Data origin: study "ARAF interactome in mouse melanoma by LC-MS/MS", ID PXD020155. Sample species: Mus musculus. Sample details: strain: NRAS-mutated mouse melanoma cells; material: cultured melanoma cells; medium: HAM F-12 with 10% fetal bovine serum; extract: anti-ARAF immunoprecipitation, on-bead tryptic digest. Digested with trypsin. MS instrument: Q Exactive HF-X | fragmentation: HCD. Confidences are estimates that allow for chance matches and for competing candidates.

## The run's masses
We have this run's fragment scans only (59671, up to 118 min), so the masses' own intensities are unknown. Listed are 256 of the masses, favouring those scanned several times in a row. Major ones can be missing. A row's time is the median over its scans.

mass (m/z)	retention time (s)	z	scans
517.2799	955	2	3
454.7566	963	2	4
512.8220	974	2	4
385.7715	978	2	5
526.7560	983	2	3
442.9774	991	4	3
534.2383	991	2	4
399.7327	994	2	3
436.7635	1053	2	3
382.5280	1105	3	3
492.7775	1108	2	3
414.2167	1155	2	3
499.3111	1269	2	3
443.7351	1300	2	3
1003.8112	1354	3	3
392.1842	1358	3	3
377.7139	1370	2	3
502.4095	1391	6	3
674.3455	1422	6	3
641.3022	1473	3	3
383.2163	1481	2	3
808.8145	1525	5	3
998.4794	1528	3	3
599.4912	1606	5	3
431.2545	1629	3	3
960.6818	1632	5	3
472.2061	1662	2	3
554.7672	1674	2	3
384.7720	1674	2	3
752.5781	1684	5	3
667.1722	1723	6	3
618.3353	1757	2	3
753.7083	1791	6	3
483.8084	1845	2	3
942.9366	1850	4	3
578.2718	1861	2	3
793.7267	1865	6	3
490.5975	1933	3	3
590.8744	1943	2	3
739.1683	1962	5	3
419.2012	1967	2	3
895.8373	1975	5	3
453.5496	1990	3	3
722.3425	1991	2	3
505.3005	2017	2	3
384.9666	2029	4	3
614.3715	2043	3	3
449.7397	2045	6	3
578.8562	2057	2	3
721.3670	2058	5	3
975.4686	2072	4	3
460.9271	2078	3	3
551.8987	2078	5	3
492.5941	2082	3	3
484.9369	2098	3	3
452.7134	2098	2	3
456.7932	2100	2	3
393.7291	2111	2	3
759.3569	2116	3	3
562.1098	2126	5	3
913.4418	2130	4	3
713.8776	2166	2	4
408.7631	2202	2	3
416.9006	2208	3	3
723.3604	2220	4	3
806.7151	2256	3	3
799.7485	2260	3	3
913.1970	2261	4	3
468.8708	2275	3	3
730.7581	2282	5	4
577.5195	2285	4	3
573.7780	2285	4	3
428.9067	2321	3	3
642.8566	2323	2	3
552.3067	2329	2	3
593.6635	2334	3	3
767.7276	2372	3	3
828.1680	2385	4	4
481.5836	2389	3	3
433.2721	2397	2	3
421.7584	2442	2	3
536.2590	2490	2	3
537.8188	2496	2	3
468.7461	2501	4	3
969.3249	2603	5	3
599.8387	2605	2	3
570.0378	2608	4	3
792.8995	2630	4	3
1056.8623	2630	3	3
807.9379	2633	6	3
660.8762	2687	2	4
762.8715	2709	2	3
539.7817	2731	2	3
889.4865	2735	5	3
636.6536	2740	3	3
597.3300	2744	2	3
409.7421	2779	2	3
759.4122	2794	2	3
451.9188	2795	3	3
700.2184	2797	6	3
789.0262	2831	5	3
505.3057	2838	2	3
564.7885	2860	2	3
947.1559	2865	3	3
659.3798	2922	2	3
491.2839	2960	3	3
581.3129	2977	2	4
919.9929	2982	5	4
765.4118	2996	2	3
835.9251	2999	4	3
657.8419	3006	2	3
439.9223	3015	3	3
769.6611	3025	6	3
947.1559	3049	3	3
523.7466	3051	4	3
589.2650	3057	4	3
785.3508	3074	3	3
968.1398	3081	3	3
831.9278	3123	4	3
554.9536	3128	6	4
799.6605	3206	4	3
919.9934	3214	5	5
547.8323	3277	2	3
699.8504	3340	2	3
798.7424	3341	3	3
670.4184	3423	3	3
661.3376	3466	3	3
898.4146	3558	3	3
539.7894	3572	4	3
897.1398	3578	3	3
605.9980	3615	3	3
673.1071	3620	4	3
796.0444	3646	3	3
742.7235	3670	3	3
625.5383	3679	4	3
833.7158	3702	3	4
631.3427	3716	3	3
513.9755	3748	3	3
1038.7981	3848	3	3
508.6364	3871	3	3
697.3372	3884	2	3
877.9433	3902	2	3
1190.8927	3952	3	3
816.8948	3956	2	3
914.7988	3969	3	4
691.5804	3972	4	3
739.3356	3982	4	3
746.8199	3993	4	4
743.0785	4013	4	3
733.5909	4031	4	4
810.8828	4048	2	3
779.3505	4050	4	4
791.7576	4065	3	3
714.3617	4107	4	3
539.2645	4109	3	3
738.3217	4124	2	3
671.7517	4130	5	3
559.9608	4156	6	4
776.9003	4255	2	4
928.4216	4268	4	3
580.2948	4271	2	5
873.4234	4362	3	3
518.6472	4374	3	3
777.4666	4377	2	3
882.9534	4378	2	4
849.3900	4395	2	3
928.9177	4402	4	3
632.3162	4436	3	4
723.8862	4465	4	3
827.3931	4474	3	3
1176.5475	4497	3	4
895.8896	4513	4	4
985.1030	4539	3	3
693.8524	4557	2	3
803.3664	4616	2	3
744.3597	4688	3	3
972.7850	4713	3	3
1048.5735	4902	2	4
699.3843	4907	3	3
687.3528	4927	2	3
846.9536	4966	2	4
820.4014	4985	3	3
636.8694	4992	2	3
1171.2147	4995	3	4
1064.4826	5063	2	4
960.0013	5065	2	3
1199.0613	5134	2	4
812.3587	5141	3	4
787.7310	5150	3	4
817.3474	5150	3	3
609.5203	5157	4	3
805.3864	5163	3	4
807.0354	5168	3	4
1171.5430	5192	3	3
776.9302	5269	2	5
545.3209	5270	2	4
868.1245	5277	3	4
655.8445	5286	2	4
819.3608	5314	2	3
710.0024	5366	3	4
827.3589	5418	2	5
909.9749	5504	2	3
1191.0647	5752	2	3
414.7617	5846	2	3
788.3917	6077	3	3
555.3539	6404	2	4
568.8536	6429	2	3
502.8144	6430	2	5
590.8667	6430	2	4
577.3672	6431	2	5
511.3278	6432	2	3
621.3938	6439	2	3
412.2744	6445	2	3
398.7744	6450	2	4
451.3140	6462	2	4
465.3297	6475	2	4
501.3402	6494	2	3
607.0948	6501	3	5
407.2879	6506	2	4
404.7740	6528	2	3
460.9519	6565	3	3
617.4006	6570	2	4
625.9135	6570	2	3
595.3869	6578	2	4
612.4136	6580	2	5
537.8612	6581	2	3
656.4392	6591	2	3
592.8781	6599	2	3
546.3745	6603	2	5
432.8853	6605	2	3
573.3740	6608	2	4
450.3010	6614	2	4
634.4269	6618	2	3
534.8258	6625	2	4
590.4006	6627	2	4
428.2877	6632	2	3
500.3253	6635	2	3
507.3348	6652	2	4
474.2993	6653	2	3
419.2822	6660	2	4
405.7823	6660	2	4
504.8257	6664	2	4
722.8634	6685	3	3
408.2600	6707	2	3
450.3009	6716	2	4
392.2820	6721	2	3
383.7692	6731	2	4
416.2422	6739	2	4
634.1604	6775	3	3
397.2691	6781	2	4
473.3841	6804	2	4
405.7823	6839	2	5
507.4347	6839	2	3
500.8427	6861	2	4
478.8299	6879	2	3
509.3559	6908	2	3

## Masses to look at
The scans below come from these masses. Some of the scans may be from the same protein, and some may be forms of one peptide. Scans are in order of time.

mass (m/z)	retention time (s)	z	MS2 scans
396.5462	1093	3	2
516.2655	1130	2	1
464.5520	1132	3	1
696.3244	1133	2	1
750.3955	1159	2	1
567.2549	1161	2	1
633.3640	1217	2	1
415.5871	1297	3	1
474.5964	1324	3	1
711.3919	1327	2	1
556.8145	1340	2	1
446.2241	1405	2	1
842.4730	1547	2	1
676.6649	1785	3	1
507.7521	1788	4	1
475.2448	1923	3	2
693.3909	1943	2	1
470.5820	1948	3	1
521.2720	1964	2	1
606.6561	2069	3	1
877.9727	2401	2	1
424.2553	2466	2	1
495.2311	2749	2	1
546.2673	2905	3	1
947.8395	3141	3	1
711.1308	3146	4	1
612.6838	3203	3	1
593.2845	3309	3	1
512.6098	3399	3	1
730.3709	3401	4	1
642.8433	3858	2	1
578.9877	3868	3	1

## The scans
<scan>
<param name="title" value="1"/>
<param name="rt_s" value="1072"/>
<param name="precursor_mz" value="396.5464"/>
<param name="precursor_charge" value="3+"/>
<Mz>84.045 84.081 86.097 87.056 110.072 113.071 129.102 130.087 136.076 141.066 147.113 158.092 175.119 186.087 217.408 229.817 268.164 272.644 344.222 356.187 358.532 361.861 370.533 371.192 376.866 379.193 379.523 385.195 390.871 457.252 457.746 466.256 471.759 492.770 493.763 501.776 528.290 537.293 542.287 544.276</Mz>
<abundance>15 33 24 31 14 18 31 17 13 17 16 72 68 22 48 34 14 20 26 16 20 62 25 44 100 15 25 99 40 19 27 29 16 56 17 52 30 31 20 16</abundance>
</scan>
Interpreted peaks: 175.119 = y1; 344.222 = y5(2+); 466.256 = y7(2+); 501.776 = y8(2+); 537.293 = y9(2+); 358.532 = y9(3+); 186.087 = b2; 457.252 = y7-18(2+); 457.746 = y7-17(2+); 492.770 = y8-18(2+); 528.290 = y9-18(2+); 87.056 = a1; 158.092 = a2; 390.871 = prec-17(3+); 84.045 = imm. E-18; 86.097 = imm. L/I
Putative peptide: NAAEDRISRR
Conf.: 99%
Other possibilities: -
Source protein: Eukaryotic translation initiation factor 3 subunit A (Eif3a, P23116)

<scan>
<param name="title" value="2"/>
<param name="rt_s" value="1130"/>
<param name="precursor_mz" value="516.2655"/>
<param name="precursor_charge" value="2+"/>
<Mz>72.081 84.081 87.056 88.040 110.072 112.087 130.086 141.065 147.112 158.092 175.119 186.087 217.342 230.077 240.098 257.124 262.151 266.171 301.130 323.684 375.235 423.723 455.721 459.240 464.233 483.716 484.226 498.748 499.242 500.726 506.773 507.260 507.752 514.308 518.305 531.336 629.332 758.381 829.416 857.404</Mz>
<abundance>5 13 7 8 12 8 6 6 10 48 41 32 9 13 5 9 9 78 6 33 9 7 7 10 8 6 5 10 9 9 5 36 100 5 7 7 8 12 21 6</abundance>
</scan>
Against scan 1, this peptide measures about 156.10 Da lighter. Shared peaks include scan 1's b2 and y1. Shifted by that mass, divided by the ion's charge: that scan's y5(2+) to 266.171 (y4(2+) here), y8(2+) to 423.723 (y7(2+) here), y9(2+) to 459.240 (y8(2+) here).
Interpreted peaks: 175.119 = y1; 262.151 = y2; 375.235 = y3; 531.336 = y4; 266.171 = y4(2+); 323.684 = y5(2+); 423.723 = y7(2+); 459.240 = y8(2+); 186.087 = b2; 257.124 = b3; 857.404 = b8; 514.308 = y4-17; 629.332 = y5-17; 758.381 = y6-17; 829.416 = y7-17; 240.098 = b3-17; 87.056 = a1; 158.092 = a2; 507.260 = prec-18(2+); 507.752 = prec-17(2+); 88.040 = imm. D; 112.087 = imm. R-17
Putative peptide: NAAEDRISR
Conf.: 99%
Other possibilities: -
Source protein: Eukaryotic translation initiation factor 3 subunit A (Eif3a, P23116)

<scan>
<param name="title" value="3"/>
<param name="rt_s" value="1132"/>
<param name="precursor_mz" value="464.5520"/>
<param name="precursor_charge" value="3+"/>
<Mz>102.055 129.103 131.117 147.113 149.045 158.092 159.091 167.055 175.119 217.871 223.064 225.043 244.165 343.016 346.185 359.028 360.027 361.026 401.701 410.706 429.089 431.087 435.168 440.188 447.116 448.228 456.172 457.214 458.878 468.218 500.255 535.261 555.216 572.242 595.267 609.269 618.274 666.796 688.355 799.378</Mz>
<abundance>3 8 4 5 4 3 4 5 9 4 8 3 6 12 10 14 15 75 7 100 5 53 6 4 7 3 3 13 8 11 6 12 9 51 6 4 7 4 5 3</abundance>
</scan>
Interpreted peaks: 175.119 = y1; 448.228 = y3; 535.261 = y4; 346.185 = y5(2+); 410.706 = y6(2+); 468.218 = y7(2+); 618.274 = y11(2+); 457.214 = b5; 572.242 = b6; 609.269 = b11(2+); 158.092 = y1-17; 401.701 = y6-18(2+); 440.188 = b5-17; 555.216 = b6-17; 458.878 = prec-17(3+); 102.055 = imm. E; 159.091 = imm. W
Putative peptide: RGGADDERSSWR
Conf.: 99%
Other possibilities: -
Source protein: Eukaryotic translation initiation factor 3 subunit A (Eif3a, P23116)

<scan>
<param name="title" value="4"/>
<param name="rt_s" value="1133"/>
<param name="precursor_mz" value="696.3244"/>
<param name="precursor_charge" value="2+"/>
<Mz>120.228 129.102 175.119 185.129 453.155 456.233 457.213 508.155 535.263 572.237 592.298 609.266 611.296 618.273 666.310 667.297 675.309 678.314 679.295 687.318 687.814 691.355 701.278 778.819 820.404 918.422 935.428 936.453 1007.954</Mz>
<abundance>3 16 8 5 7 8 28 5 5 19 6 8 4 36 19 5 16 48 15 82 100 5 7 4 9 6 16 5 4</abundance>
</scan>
The same neutral mass as scan 3, in a different charge state and at about the same time. Shared peaks include scan 3's b5, b6, b11(2+), y1, y4 and y11(2+).
Interpreted peaks: 175.119 = y1; 535.263 = y4; 691.355 = y5; 820.404 = y6; 935.428 = y7; 618.273 = y11(2+); 457.213 = b5; 572.237 = b6; 701.278 = b7; 609.266 = b11(2+); 918.422 = y7-17; 687.318 = prec-18(2+); 687.814 = prec-17(2+)
Putative peptide: RGGADDERSSWR
Conf.: 99%
Other possibilities: -
Source protein: Eukaryotic translation initiation factor 3 subunit A (Eif3a, P23116)

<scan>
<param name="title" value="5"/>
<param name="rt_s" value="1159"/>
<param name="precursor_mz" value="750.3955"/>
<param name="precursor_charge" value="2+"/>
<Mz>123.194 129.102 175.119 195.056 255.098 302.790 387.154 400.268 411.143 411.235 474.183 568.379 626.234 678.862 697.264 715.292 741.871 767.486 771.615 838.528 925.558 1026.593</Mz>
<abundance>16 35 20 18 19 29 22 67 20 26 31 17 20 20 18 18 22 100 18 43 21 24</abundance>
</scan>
Interpreted peaks: 175.119 = y1; 400.268 = y3; 767.486 = y7; 838.528 = y8; 925.558 = y9; 1026.593 = y10; 678.862 = y13(2+); 387.154 = b3; 474.183 = b4; 255.098 = b2-18; 715.292 = b7-18; 741.871 = prec-17(2+)
Putative peptide: [Acetyl]-TENSTSAPAAKPKR
Conf.: 99%
Other possibilities: -
Source protein: Histone H1.0 (H1-0, P10922)

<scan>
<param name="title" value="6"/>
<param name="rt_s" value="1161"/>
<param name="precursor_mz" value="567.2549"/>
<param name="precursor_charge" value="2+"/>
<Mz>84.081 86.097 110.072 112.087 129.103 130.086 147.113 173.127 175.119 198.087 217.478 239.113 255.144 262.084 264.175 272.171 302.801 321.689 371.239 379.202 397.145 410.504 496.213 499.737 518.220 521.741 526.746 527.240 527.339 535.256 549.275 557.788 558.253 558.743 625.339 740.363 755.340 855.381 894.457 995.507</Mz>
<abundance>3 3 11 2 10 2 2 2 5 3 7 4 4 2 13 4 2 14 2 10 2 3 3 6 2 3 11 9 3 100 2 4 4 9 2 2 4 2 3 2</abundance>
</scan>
Interpreted peaks: 175.119 = y1; 272.171 = y2; 371.239 = y3; 527.339 = y4; 264.175 = y4(2+); 321.689 = y5(2+); 379.202 = y6(2+); 262.084 = b2; 255.144 = y2-17; 625.339 = y5-17; 740.363 = y6-17; 855.381 = y7-17; 198.087 = b2-64; 535.256 = prec-64(2+); 558.253 = prec-18(2+); 558.743 = prec-17(2+); 112.087 = imm. R-17
Putative peptide: NM[Oxidation]DDDRVPR
Conf.: 99%
Other possibilities: -
Source protein: Eukaryotic translation initiation factor 3 subunit A (Eif3a, P23116)

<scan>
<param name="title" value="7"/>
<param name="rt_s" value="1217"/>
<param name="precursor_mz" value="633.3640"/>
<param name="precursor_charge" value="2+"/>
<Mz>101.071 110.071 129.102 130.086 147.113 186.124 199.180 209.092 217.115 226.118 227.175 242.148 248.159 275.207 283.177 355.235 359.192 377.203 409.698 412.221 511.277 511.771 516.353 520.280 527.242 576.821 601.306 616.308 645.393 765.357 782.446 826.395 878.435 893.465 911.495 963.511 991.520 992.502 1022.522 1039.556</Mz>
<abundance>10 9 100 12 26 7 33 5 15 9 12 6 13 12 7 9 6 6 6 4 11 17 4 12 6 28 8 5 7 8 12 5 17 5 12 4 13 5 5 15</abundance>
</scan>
Interpreted peaks: 147.113 = y1; 275.207 = y2; 516.353 = y4; 645.393 = y5; 782.446 = y6; 911.495 = y7; 1039.556 = y8; 520.280 = y8(2+); 576.821 = y9(2+); 227.175 = b2; 355.235 = b3; 878.435 = b7; 991.520 = b8; 129.102 = y1-18; 130.086 = y1-17; 1022.522 = y8-17; 511.277 = y8-18(2+); 511.771 = y8-17(2+); 199.180 = a2; 242.148 = LQ internal; 101.071 = imm. Q; 110.071 = imm. H
Putative peptide: ILQEHEQIKK
Conf.: 99%
Other possibilities: -
Source protein: Eukaryotic translation initiation factor 3 subunit A (Eif3a, P23116)

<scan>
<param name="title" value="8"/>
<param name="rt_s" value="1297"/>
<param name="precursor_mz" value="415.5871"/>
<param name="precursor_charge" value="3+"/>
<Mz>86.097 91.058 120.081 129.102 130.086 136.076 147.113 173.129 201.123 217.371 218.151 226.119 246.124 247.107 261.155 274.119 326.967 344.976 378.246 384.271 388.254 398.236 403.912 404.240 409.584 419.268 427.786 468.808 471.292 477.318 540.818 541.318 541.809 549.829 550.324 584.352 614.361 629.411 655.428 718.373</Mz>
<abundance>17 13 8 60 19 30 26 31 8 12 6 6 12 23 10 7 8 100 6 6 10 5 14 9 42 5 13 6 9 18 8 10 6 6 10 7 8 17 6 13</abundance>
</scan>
Interpreted peaks: 147.113 = y1; 261.155 = y2; 471.292 = y4; 378.246 = y6(2+); 427.786 = y7(2+); 477.318 = y8(2+); 549.829 = b9(2+); 129.102 = y1-18; 130.086 = y1-17; 419.268 = y7-17(2+); 468.808 = y8-17(2+); 550.324 = y9-17(2+); 274.119 = b2-18; 540.818 = b9-18(2+); 541.318 = b9-17(2+); 409.584 = prec-18(3+); 384.271 = VRK internal; 86.097 = imm. L/I; 136.076 = imm. Y
Putative peptide: QYVVRKPLNK
Conf.: 99%
Other possibilities: -
Source protein: Small ribosomal subunit protein eS6 (Rps6, P62754)

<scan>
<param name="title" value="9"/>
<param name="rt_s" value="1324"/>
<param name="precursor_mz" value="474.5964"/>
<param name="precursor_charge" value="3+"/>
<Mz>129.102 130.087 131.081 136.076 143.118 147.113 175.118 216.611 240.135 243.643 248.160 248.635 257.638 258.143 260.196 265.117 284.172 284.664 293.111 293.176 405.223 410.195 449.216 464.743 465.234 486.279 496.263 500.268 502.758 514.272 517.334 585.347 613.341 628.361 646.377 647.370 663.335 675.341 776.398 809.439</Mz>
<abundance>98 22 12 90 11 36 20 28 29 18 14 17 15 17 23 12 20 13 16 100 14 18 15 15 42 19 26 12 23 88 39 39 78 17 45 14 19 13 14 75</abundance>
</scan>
Interpreted peaks: 147.113 = y1; 260.196 = y2; 517.334 = y4; 646.377 = y5; 809.439 = y6; 405.223 = y6(2+); 514.272 = b5; 257.638 = b5(2+); 613.341 = b6; 776.398 = b7; 129.102 = y1-18; 130.087 = y1-17; 628.361 = y5-18; 496.263 = b5-18; 248.635 = b5-18(2+); 486.279 = a5; 585.347 = a6; 240.135 = EK-18 internal; 258.143 = EK internal; 265.117 = YE-28 internal; 293.111 = YE internal; 500.268 = EEKL internal; 136.076 = imm. Y
Putative peptide: AARQSVYEEKLK
Conf.: 99%
Other possibilities: -
Source protein: Eukaryotic translation initiation factor 3 subunit A (Eif3a, P23116)

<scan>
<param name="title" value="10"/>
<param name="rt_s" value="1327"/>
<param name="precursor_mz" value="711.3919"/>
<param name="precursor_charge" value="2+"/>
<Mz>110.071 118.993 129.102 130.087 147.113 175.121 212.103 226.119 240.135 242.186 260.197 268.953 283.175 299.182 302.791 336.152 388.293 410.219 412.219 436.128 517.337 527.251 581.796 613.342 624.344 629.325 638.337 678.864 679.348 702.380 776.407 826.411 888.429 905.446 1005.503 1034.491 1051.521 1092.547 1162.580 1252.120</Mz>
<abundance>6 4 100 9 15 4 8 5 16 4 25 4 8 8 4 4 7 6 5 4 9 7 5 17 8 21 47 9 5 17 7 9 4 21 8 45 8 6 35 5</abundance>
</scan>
The same neutral mass as scan 9, at another charge and at about the same time. Recurring here: scan 9's b6, b7, y1, y2 and y4.
Interpreted peaks: 147.113 = y1; 260.197 = y2; 388.293 = y3; 517.337 = y4; 299.182 = b3; 613.342 = b6; 776.407 = b7; 905.446 = b8; 1034.491 = b9; 1162.580 = b10; 581.796 = b10(2+); 638.337 = b11(2+); 129.102 = y1-18; 130.087 = y1-17; 242.186 = y2-18; 410.219 = b4-17; 888.429 = b8-17; 702.380 = prec-18(2+)
Putative peptide: AARQSVYEEKLK
Conf.: 99%
Other possibilities: -
Source protein: Eukaryotic translation initiation factor 3 subunit A (Eif3a, P23116)

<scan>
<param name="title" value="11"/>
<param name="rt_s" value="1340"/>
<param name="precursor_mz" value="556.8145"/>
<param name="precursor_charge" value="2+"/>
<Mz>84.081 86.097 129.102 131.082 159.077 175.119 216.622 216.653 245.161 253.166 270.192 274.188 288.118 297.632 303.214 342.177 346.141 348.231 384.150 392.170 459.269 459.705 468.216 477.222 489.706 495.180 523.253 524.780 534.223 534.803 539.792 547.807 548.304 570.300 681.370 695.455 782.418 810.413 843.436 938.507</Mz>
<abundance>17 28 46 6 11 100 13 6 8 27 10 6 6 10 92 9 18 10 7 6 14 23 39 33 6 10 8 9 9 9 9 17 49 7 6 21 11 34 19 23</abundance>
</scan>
Interpreted peaks: 175.119 = y1; 303.214 = y2; 843.436 = y6; 270.192 = b2; 681.370 = b5; 810.413 = b6; 938.507 = b7; 253.166 = b2-17; 782.418 = a6; 547.807 = prec-18(2+); 548.304 = prec-17(2+); 84.081 = imm. K-17; 86.097 = imm. L/I
Putative peptide: LRTFYEKR
Conf.: 95%
Other possibilities: -
Source protein: Small ribosomal subunit protein eS6 (Rps6, P62754)

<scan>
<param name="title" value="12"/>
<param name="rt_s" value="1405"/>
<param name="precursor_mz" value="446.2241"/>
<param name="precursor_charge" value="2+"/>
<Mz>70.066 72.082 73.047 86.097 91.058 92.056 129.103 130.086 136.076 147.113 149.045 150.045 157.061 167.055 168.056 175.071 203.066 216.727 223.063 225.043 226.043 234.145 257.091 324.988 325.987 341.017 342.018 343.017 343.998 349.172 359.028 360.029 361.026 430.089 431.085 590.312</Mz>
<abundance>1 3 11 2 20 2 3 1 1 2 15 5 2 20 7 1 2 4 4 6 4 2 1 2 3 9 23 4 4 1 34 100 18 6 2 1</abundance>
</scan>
Interpreted peaks: 147.113 = y1; 234.145 = y2; 349.172 = y3; 590.312 = y5; 203.066 = b2; 129.103 = y1-18; 130.086 = y1-17; 175.071 = a2; 72.082 = imm. V; 86.097 = imm. L/I
Putative peptide: SDVLQDSK
Conf.: 90%
Other possibilities: -
Source protein: Mediator of RNA polymerase II transcription subunit 17 (Med17, Q8VCD5)

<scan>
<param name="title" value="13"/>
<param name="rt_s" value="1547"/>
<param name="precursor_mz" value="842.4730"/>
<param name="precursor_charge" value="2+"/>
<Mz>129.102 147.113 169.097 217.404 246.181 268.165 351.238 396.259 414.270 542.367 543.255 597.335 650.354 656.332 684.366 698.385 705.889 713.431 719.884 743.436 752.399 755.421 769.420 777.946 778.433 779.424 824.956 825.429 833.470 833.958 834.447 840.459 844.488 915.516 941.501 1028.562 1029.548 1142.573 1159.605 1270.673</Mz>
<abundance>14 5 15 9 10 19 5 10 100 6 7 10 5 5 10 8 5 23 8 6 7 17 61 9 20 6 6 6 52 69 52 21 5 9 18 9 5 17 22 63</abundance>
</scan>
Interpreted peaks: 147.113 = y1; 246.181 = y2; 414.270 = y4; 542.367 = y5; 743.436 = y7; 844.488 = y8; 915.516 = y9; 713.431 = y13(2+); 777.946 = y14(2+); 543.255 = b4; 656.332 = b5; 769.420 = b6; 840.459 = b7; 941.501 = b8; 1142.573 = b10; 1270.673 = b11; 684.366 = b12(2+); 719.884 = b13(2+); 129.102 = y1-18; 396.259 = y4-18; 752.399 = b6-17; 833.470 = prec-18(2+); 833.958 = prec-17(2+); 169.097 = PA internal; 268.165 = PAV internal
Putative peptide: EEQRLIATSNKPAVK
Conf.: 99%
Other possibilities: -
Source protein: BTB/POZ domain-containing adapter for CUL3-mediated RhoA degradation protein 3 (Kctd10, Q922M3)

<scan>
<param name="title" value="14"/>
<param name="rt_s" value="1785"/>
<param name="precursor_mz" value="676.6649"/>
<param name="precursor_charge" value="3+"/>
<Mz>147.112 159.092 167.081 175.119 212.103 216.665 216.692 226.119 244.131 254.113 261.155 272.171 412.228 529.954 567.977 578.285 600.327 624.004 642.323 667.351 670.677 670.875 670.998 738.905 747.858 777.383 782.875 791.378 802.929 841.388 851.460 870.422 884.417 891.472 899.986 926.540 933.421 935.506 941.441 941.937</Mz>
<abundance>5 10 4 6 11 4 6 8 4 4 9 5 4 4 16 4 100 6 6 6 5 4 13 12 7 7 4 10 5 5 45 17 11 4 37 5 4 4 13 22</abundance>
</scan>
Interpreted peaks: 147.112 = y1; 261.155 = y2; 412.228 = b4; 841.388 = b7; 578.285 = b10(2+); 747.858 = b13(2+); 791.378 = b14(2+); 884.417 = b15(2+); 941.441 = b16(2+); 244.131 = y2-17; 159.092 = imm. W; 941.937 = b16(2+) 13C
Putative peptide: RSPAWNETGRQPNSWNK
Conf.: 99%
Other possibilities: -
Source protein: Trinucleotide repeat-containing gene 6B protein (Tnrc6b, Q8BKI2)

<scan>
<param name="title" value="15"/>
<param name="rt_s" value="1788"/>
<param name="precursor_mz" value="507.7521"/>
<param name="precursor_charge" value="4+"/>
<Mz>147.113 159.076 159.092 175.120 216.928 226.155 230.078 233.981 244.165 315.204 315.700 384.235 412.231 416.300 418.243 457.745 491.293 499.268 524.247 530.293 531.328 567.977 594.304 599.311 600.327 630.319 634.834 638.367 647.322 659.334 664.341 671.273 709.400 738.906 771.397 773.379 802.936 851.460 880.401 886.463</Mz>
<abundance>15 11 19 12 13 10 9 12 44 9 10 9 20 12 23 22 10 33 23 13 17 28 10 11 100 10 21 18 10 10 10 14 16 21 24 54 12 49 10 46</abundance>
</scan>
Interpreted peaks: 147.113 = y1; 594.304 = y10(2+); 412.231 = b4; 384.235 = a4; 159.092 = imm. W
Putative peptide: RSPAWNETGRQPNSWNK
Conf.: 60%
Other possibilities: none of these - 40%
Source protein: Trinucleotide repeat-containing gene 6B protein (Tnrc6b, Q8BKI2), if the peptide is right
Probably co-isolated: KLNESQAPK (2+, m/z 507.78): 244.165 = y2; 315.204 = y3; 530.293 = y5; 659.334 = y6; 771.397 = b7; 773.379 = y7; 886.463 = y8

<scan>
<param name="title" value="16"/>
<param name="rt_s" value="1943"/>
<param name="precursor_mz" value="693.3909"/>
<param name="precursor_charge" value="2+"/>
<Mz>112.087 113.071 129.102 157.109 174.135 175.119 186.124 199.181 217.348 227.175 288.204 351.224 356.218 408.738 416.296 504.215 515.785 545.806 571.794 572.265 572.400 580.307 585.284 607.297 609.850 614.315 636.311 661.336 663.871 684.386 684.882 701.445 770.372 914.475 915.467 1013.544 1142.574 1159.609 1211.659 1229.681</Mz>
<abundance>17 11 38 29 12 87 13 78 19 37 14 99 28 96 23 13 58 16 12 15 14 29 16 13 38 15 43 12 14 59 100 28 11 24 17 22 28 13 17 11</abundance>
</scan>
Interpreted peaks: 175.119 = y1; 288.204 = y2; 416.296 = y3; 572.400 = y4; 701.445 = y5; 351.224 = y5(2+); 408.738 = y6(2+); 515.785 = y8(2+); 1159.609 = y9; 580.307 = y9(2+); 227.175 = b2; 356.218 = b3; 1211.659 = b10; 157.109 = y1-18; 914.475 = y7-17; 1013.544 = y8-17; 1142.574 = y9-17; 571.794 = y9-17(2+); 199.181 = a2; 684.386 = prec-18(2+); 684.882 = prec-17(2+); 112.087 = imm. R-17
Putative peptide: LIEVDDERKLR
Conf.: 99%
Other possibilities: -
Source protein: Small ribosomal subunit protein eS6 (Rps6, P62754)

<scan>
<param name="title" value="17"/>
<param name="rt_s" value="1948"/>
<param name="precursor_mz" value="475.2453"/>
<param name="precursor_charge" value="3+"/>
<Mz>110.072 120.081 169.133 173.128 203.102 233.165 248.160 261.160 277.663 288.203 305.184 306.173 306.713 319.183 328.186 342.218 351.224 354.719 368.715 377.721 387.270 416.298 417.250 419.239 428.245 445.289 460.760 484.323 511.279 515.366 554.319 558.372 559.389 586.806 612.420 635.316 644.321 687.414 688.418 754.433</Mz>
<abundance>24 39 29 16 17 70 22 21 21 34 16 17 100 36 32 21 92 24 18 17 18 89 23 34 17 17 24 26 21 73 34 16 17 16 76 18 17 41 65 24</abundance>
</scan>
Interpreted peaks: -
Putative peptide: no confident match

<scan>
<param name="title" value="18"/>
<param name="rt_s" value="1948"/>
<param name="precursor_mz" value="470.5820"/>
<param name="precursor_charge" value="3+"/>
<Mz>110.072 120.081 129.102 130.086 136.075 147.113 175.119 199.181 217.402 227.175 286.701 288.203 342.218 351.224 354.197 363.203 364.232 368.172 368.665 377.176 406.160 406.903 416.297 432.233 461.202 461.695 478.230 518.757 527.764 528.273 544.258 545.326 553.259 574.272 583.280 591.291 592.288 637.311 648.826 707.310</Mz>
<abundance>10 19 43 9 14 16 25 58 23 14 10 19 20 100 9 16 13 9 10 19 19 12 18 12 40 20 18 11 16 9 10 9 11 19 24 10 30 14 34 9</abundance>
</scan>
Compared with scan 16, this peptide measures about 23.96 Da heavier. The peaks in common include scan 16's b2, y1, y2, y3 and y5(2+). Shifted by that mass, divided by the ion's charge: scan 16's y8(2+) to 527.764, y9(2+) to 592.288.
Interpreted peaks: 175.119 = y1; 288.203 = y2; 416.297 = y3; 286.701 = y4(2+); 351.224 = y5(2+); 478.230 = y7(2+); 527.764 = y8(2+); 592.288 = y9(2+); 648.826 = y10(2+); 227.175 = b2; 342.218 = y5-18(2+); 518.757 = y8-18(2+); 583.280 = y9-18(2+); 553.259 = b9-17(2+); 199.181 = a2
Putative peptide: LIEVDDERKLR + an aluminium ion in place of three protons (+23.958 Da) (site open)
Conf.: 90%
Other possibilities: -
Source protein: Small ribosomal subunit protein eS6 (Rps6, P62754)

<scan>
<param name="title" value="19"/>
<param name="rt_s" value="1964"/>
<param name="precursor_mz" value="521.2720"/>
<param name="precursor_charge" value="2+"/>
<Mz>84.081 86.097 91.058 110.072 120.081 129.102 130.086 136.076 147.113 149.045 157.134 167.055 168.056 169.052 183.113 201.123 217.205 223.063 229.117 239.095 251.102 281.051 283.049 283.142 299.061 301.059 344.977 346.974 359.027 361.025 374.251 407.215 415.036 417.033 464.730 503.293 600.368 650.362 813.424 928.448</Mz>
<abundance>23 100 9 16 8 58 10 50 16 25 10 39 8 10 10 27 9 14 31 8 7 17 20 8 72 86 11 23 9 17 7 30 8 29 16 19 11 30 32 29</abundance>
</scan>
Interpreted peaks: 147.113 = y1; 374.251 = y3; 503.293 = y4; 650.362 = y5; 813.424 = y6; 407.215 = y6(2+); 928.448 = y7; 464.730 = y7(2+); 229.117 = b2; 129.102 = y1-18; 130.086 = y1-17; 201.123 = a2; 84.081 = imm. K-17; 86.097 = imm. L/I; 120.081 = imm. F; 136.076 = imm. Y
Putative peptide: IDYFERAK
Conf.: 99%
Other possibilities: -
Source protein: Eukaryotic translation initiation factor 3 subunit A (Eif3a, P23116)

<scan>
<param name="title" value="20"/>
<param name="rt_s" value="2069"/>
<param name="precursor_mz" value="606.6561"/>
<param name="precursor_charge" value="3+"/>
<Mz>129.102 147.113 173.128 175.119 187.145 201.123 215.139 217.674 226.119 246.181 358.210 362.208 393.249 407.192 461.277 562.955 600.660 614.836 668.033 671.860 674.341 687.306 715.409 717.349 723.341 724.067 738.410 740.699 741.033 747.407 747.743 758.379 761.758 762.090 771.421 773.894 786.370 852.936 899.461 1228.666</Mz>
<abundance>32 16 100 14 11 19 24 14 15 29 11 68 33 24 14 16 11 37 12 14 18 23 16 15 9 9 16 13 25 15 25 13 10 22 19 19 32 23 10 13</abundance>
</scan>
Interpreted peaks: 175.119 = y1; 1228.666 = y10; 614.836 = y10(2+); 671.860 = y11(2+); 852.936 = y15(2+)
Putative peptide: LGTGFNPNTLDKQKER
Conf.: 90%
Other possibilities: -
Source protein: Dedicator of cytokinesis protein 7 (Dock7, Q8R1A4)

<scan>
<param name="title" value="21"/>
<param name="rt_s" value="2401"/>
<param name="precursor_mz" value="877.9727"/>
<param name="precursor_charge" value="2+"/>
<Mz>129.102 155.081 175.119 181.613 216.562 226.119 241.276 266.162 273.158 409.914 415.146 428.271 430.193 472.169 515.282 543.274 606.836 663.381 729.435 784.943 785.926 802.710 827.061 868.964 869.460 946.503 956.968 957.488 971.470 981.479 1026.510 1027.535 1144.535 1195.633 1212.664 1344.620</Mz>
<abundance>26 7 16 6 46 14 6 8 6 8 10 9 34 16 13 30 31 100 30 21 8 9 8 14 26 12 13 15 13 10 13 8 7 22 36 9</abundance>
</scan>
Interpreted peaks: 175.119 = y1; 428.271 = y3; 729.435 = y6; 1212.664 = y11; 606.836 = y11(2+); 663.381 = y12(2+); 784.943 = y14(2+); 430.193 = b4; 543.274 = b5; 1026.510 = b10; 1195.633 = y11-17; 515.282 = a5; 868.964 = prec-18(2+); 869.460 = prec-17(2+); 155.081 = PG internal
Putative peptide: GEKDIPGLTDTTVPRR
Conf.: 90%
Other possibilities: -
Source protein: Small ribosomal subunit protein eS6 (Rps6, P62754)

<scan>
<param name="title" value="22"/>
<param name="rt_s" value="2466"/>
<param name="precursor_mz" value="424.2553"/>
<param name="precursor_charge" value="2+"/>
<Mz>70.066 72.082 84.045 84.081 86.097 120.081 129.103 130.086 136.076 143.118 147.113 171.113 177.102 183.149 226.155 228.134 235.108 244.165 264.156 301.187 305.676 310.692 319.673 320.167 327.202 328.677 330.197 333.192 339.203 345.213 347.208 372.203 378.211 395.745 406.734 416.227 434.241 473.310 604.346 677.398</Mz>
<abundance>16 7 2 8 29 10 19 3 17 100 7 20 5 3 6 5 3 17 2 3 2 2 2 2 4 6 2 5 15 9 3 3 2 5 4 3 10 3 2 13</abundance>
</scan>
Interpreted peaks: 147.113 = y1; 244.165 = y2; 301.187 = y3; 434.241 = b4; 604.346 = b6; 129.103 = y1-18; 130.086 = y1-17; 226.155 = y2-18; 416.227 = b4-18; 70.066 = imm. P; 84.081 = imm. K-17; 86.097 = imm. L/I; 120.081 = imm. F
Putative peptide: KTGFIGPK
Conf.: 98%
Other possibilities: -
Source protein: Solute carrier family 35 member G1 (Slc35g1, Q8BY79)

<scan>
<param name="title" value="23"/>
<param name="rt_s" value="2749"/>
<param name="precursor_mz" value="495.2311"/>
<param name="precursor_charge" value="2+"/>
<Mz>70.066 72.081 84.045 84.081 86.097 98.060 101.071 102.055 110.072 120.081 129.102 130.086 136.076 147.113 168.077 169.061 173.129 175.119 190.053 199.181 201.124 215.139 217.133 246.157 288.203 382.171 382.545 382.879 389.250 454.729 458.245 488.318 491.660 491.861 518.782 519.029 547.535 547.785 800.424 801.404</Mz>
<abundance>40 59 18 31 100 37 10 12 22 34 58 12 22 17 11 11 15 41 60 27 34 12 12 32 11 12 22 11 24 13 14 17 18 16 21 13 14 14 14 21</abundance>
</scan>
Interpreted peaks: -
Putative peptide: no peptide assigned

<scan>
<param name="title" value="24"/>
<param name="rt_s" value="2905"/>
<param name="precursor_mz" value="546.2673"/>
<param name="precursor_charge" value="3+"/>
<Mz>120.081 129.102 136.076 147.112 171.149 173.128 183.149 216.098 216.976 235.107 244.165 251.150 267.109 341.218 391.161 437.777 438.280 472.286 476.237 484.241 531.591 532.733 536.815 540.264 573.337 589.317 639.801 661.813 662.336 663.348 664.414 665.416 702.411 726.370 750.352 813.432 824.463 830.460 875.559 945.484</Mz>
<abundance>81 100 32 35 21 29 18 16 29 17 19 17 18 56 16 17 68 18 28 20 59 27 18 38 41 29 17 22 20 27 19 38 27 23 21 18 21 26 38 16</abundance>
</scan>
Interpreted peaks: 472.286 = y4; 573.337 = y5; 661.813 = y12(2+); 532.733 = b10(2+); 540.264 = prec-18(3+)
Putative peptide: GEKDIPGLTDTTVPR with a calcium ion in place of two protons (+37.947 Da) (unlocalised)
Conf.: 25%
Other possibilities: none of these - 75%
Source protein: Small ribosomal subunit protein eS6 (Rps6, P62754), if the peptide is right

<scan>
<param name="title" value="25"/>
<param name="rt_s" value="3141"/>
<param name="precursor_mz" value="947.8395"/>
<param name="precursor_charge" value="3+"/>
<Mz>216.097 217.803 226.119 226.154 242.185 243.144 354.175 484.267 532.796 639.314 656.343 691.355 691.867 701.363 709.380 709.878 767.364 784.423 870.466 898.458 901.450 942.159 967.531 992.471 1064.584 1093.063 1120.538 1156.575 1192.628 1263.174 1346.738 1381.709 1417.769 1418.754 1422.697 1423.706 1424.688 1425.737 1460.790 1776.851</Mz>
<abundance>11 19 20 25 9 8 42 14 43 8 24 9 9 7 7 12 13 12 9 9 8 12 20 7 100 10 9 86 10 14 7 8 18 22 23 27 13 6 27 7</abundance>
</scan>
Interpreted peaks: 901.450 = y8; 1156.575 = y11; 1381.709 = y13; 691.355 = y13(2+); 1263.174 = y24(2+); 216.097 = b2; 784.423 = b7; 1346.738 = b13; 1460.790 = b14; 942.159 = prec-17(3+)
Putative peptide: NTTPLTRPPPGLTNPKPASPWSSTAPR
Conf.: 90%
Other possibilities: -
Source protein: Trinucleotide repeat-containing gene 6B protein (Tnrc6b, Q8BKI2)

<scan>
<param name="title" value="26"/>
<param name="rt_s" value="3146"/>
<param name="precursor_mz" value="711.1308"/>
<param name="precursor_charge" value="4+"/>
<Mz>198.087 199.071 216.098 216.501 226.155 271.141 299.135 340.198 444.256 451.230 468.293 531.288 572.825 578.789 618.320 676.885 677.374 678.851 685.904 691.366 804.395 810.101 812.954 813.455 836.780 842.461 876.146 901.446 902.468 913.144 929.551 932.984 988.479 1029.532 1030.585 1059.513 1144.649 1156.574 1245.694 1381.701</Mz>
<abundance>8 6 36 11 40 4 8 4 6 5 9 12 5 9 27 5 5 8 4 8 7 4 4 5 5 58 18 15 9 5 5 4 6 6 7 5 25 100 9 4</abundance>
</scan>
Same neutral mass as scan 25, at another charge and at about the same time. Recurring here: scan 25's b2, y8, y11, y13 and y13(2+).
Interpreted peaks: 444.256 = y4; 531.288 = y5; 618.320 = y6; 804.395 = y7; 901.446 = y8; 451.230 = y8(2+); 988.479 = y9; 1059.513 = y10; 1156.574 = y11; 578.789 = y11(2+); 1381.701 = y13; 691.366 = y13(2+); 1029.532 = y20(2+); 810.101 = y23(3+); 842.461 = y24(3+); 876.146 = y25(3+); 216.098 = b2; 1245.694 = b12; 198.087 = b2-18; 199.071 = b2-17; 299.135 = b3-18; 226.155 = PK internal; 340.198 = NPK internal; 468.293 = PLTR internal
Putative peptide: NTTPLTRPPPGLTNPKPASPWSSTAPR
Conf.: 99%
Other possibilities: -
Source protein: Trinucleotide repeat-containing gene 6B protein (Tnrc6b, Q8BKI2)

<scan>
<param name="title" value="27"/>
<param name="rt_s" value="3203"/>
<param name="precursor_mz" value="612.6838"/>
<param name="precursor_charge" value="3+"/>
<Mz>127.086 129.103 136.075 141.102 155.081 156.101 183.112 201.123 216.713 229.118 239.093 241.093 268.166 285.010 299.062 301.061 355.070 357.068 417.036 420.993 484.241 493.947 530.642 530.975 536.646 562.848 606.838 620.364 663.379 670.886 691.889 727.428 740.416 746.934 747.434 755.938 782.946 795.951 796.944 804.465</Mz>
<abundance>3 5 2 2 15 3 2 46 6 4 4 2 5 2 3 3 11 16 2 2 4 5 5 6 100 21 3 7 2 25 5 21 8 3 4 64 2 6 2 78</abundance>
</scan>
Interpreted peaks: 562.848 = y10(2+); 620.364 = y11(2+); 670.886 = y12(2+); 727.428 = y13(2+); 755.938 = y14(2+); 804.465 = y15(2+); 536.646 = y15(3+); 229.118 = b2; 796.944 = b15(2+); 129.103 = y1-18; 746.934 = y14-18(2+); 795.951 = y15-17(2+); 201.123 = a2; 127.086 = PG-28 internal; 155.081 = PG internal; 268.166 = IPG internal; 484.241 = PGLTD internal; 747.434 = y14-18(2+) 13C
Putative peptide: DIPGLTDTTVPRRLGPK
Conf.: 90%
Other possibilities: -
Source protein: Small ribosomal subunit protein eS6 (Rps6, P62754)

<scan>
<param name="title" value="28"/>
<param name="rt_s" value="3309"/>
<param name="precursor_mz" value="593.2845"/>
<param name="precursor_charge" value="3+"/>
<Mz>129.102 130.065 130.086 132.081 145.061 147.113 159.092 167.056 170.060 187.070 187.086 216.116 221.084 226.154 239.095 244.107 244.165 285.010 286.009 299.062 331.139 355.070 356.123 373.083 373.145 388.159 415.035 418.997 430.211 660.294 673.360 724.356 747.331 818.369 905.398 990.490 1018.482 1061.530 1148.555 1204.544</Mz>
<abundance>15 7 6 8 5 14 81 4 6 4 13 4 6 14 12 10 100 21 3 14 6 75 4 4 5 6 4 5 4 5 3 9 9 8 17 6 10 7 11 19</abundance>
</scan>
Interpreted peaks: 147.113 = y1; 244.165 = y2; 673.360 = y5; 990.490 = y8; 1061.530 = y9; 1148.555 = y10; 724.356 = y13(2+); 145.061 = b2; 331.139 = b3; 388.159 = b4; 129.102 = y1-18; 130.086 = y1-17; 226.154 = y2-18; 187.070 = GE internal; 244.107 = GW internal; 430.211 = WKD internal; 159.092 = imm. W
Putative peptide: SGWGELSASTEWKDPK
Conf.: 99%
Other possibilities: -
Source protein: Trinucleotide repeat-containing gene 6B protein (Tnrc6b, Q8BKI2)

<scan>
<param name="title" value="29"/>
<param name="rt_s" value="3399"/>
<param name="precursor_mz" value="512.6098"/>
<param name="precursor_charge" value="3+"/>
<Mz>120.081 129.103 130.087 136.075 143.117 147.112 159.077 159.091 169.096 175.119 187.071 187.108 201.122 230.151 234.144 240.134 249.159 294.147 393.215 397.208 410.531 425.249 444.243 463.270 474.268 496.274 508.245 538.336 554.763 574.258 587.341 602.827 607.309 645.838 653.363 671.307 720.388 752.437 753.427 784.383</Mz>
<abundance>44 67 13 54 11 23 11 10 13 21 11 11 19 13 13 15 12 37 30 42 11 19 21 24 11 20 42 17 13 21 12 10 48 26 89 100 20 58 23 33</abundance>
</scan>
Interpreted peaks: 147.112 = y1; 294.147 = y2; 393.215 = y3; 508.245 = y4; 671.307 = y5; 784.383 = y6; 425.249 = b4; 538.336 = b5; 653.363 = b6; 752.437 = b7; 129.103 = y1-18; 130.087 = y1-17; 230.151 = y2-64; 444.243 = y4-64; 607.309 = y5-64; 720.388 = y6-64; 240.134 = b2-17; 120.081 = b2-18(2+); 169.096 = b3-17(2+); 397.208 = PALD internal; 496.274 = PALDV internal; 136.075 = imm. Y
Putative peptide: KQPALDVLYDVM[Oxidation]K
Conf.: 99%
Other possibilities: -
Source protein: Eukaryotic translation initiation factor 3 subunit A (Eif3a, P23116)

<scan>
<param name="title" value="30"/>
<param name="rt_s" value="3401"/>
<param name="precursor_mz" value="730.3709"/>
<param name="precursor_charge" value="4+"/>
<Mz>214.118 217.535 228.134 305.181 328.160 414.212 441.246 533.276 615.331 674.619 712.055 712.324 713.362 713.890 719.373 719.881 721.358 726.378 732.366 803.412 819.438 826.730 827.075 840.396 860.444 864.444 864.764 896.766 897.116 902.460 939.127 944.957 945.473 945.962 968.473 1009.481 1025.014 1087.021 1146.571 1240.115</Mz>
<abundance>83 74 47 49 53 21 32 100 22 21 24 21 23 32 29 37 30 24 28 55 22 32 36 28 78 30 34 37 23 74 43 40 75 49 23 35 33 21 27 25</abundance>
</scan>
Interpreted peaks: 305.181 = y3; 533.276 = y5; 719.373 = y13(2+); 803.412 = y15(2+); 860.444 = y17(2+); 1025.014 = y20(2+); 726.378 = y21(3+); 1146.571 = y22(2+); 826.730 = y23(3+); 864.444 = y24(3+); 902.460 = y25(3+); 214.118 = b2; 328.160 = b3; 441.246 = b4; 713.362 = y7-18; 414.212 = y8-17(2+); 732.366 = b14-18(2+); 228.134 = NL internal; 719.881 = y13(2+) 13C
Putative peptide: NVNLWDKNSQGGPAPREPNLPTPMTGK
Conf.: 90%
Other possibilities: -
Source protein: Trinucleotide repeat-containing gene 6B protein (Tnrc6b, Q8BKI2)

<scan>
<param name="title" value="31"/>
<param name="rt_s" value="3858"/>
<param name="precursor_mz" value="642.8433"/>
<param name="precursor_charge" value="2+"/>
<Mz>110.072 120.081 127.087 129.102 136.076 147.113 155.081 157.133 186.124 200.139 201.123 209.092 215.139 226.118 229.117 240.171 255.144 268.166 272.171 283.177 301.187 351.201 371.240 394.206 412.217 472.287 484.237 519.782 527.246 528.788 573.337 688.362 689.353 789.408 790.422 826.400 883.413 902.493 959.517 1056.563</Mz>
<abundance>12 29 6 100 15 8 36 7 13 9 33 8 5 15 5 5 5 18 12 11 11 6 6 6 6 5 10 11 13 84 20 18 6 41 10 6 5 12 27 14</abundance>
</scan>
Interpreted peaks: 272.171 = y2; 371.240 = y3; 472.287 = y4; 573.337 = y5; 688.362 = y6; 789.408 = y7; 902.493 = y8; 959.517 = y9; 1056.563 = y10; 528.788 = y10(2+); 229.117 = b2; 255.144 = y2-17; 519.782 = y10-18(2+); 201.123 = a2; 127.087 = PG-28 internal; 155.081 = PG internal; 215.139 = LT internal; 268.166 = IPG internal; 484.237 = PGLTD internal
Putative peptide: DIPGLTDTTVPR
Conf.: 99%
Other possibilities: -
Source protein: Small ribosomal subunit protein eS6 (Rps6, P62754)

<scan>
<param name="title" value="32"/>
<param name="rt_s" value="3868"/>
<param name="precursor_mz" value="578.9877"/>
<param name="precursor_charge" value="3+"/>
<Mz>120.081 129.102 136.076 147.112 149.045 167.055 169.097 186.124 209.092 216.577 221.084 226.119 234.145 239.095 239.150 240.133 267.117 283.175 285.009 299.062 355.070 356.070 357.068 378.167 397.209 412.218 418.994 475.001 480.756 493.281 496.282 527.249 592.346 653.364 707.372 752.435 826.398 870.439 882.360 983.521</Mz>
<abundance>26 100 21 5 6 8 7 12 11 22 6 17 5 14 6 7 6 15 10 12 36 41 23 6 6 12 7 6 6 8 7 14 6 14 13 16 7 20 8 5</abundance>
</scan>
Compared with scan 29, this peptide measures about 199.13 Da heavier. The peaks in common include scan 29's b6, b7 and y1. Moved by the same mass: scan 29's y2 to 493.281 (y4 here), y3 to 592.346 (y5 here), y4 to 707.372 (y6 here), y5 to 870.439 (y7 here), y6 to 983.521 (y8 here).
Interpreted peaks: 147.112 = y1; 234.145 = y2; 493.281 = y4; 592.346 = y5; 707.372 = y6; 870.439 = y7; 983.521 = y8; 653.364 = b6; 752.435 = b7; 129.102 = y1-18; 239.150 = b2-18; 240.133 = b2-17; 120.081 = b2-18(2+); 169.097 = b3-17(2+); 378.167 = YDV internal; 397.209 = PALD internal; 136.076 = imm. Y
Putative peptide: KQPALDVLYDVMKSK
Conf.: 99%
Other possibilities: -
Source protein: Eukaryotic translation initiation factor 3 subunit A (Eif3a, P23116)

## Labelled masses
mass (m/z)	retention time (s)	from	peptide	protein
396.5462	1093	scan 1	NAAEDRISRR	Eif3a
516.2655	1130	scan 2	NAAEDRISR	Eif3a
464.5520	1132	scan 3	RGGADDERSSWR	Eif3a
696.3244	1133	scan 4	RGGADDERSSWR	Eif3a
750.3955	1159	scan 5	[Acetyl]-TENSTSAPAAKPKR	H1-0
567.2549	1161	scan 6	NM[Oxidation]DDDRVPR	Eif3a
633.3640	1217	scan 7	ILQEHEQIKK	Eif3a
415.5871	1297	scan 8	QYVVRKPLNK	Rps6
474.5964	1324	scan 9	AARQSVYEEKLK	Eif3a
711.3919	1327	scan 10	AARQSVYEEKLK	Eif3a
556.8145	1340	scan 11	LRTFYEKR	Rps6
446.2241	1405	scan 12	SDVLQDSK	Med17
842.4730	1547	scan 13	EEQRLIATSNKPAVK	Kctd10
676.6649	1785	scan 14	RSPAWNETGRQPNSWNK	Tnrc6b
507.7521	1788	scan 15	RSPAWNETGRQPNSWNK (uncertain)	Tnrc6b, if the peptide is right
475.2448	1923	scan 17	unassigned	-
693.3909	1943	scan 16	LIEVDDERKLR	Rps6
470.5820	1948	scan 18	LIEVDDERKLR with an aluminium ion in place of three protons (+23.958 Da) (unlocalised)	Rps6
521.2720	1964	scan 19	IDYFERAK	Eif3a
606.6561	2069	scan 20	LGTGFNPNTLDKQKER	Dock7
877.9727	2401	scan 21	GEKDIPGLTDTTVPRR	Rps6
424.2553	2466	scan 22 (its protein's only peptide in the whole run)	KTGFIGPK	Slc35g1 (rests on one peptide)
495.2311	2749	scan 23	unassigned	-
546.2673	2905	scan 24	GEKDIPGLTDTTVPR and a calcium ion in place of two protons (+37.947 Da), position not fixed by the fragments (only a guess)	Rps6, if the peptide is right
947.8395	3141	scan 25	NTTPLTRPPPGLTNPKPASPWSSTAPR	Tnrc6b
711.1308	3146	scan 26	NTTPLTRPPPGLTNPKPASPWSSTAPR	Tnrc6b
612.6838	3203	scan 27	DIPGLTDTTVPRRLGPK	Rps6
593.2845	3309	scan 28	SGWGELSASTEWKDPK	Tnrc6b
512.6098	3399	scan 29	KQPALDVLYDVM[Oxidation]K	Eif3a
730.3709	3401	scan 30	NVNLWDKNSQGGPAPREPNLPTPMTGK	Tnrc6b
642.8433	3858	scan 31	DIPGLTDTTVPR	Rps6
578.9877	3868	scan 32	KQPALDVLYDVMKSK	Eif3a

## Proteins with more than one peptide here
- Scans 1, 2, 3, 4, 6, 7, 9, 10, 19, 29 and 32: 9 peptides of Eukaryotic translation initiation factor 3 subunit A (Eif3a, P23116). These scans cover residues 24-38, 624-633, 695-702, 766-777, 1050-1061, 1092-1101 and 1112-1120 of its 1344 residues.
- Scans 8, 11, 16, 18, 21, 27 and 31: 6 peptides of Small ribosomal subunit protein eS6 (Rps6, P62754). These scans cover residues 15-31, 117-136 and 155-164 of its 249 residues. Scan 24 may belong here too.
- Scans 14, 25, 26, 28 and 30: 4 peptides of Trinucleotide repeat-containing gene 6B protein (Tnrc6b, Q8BKI2). These scans cover residues 715-730, 839-855, 940-966 and 1571-1597 of its 1810 residues. Scan 15 may belong here too.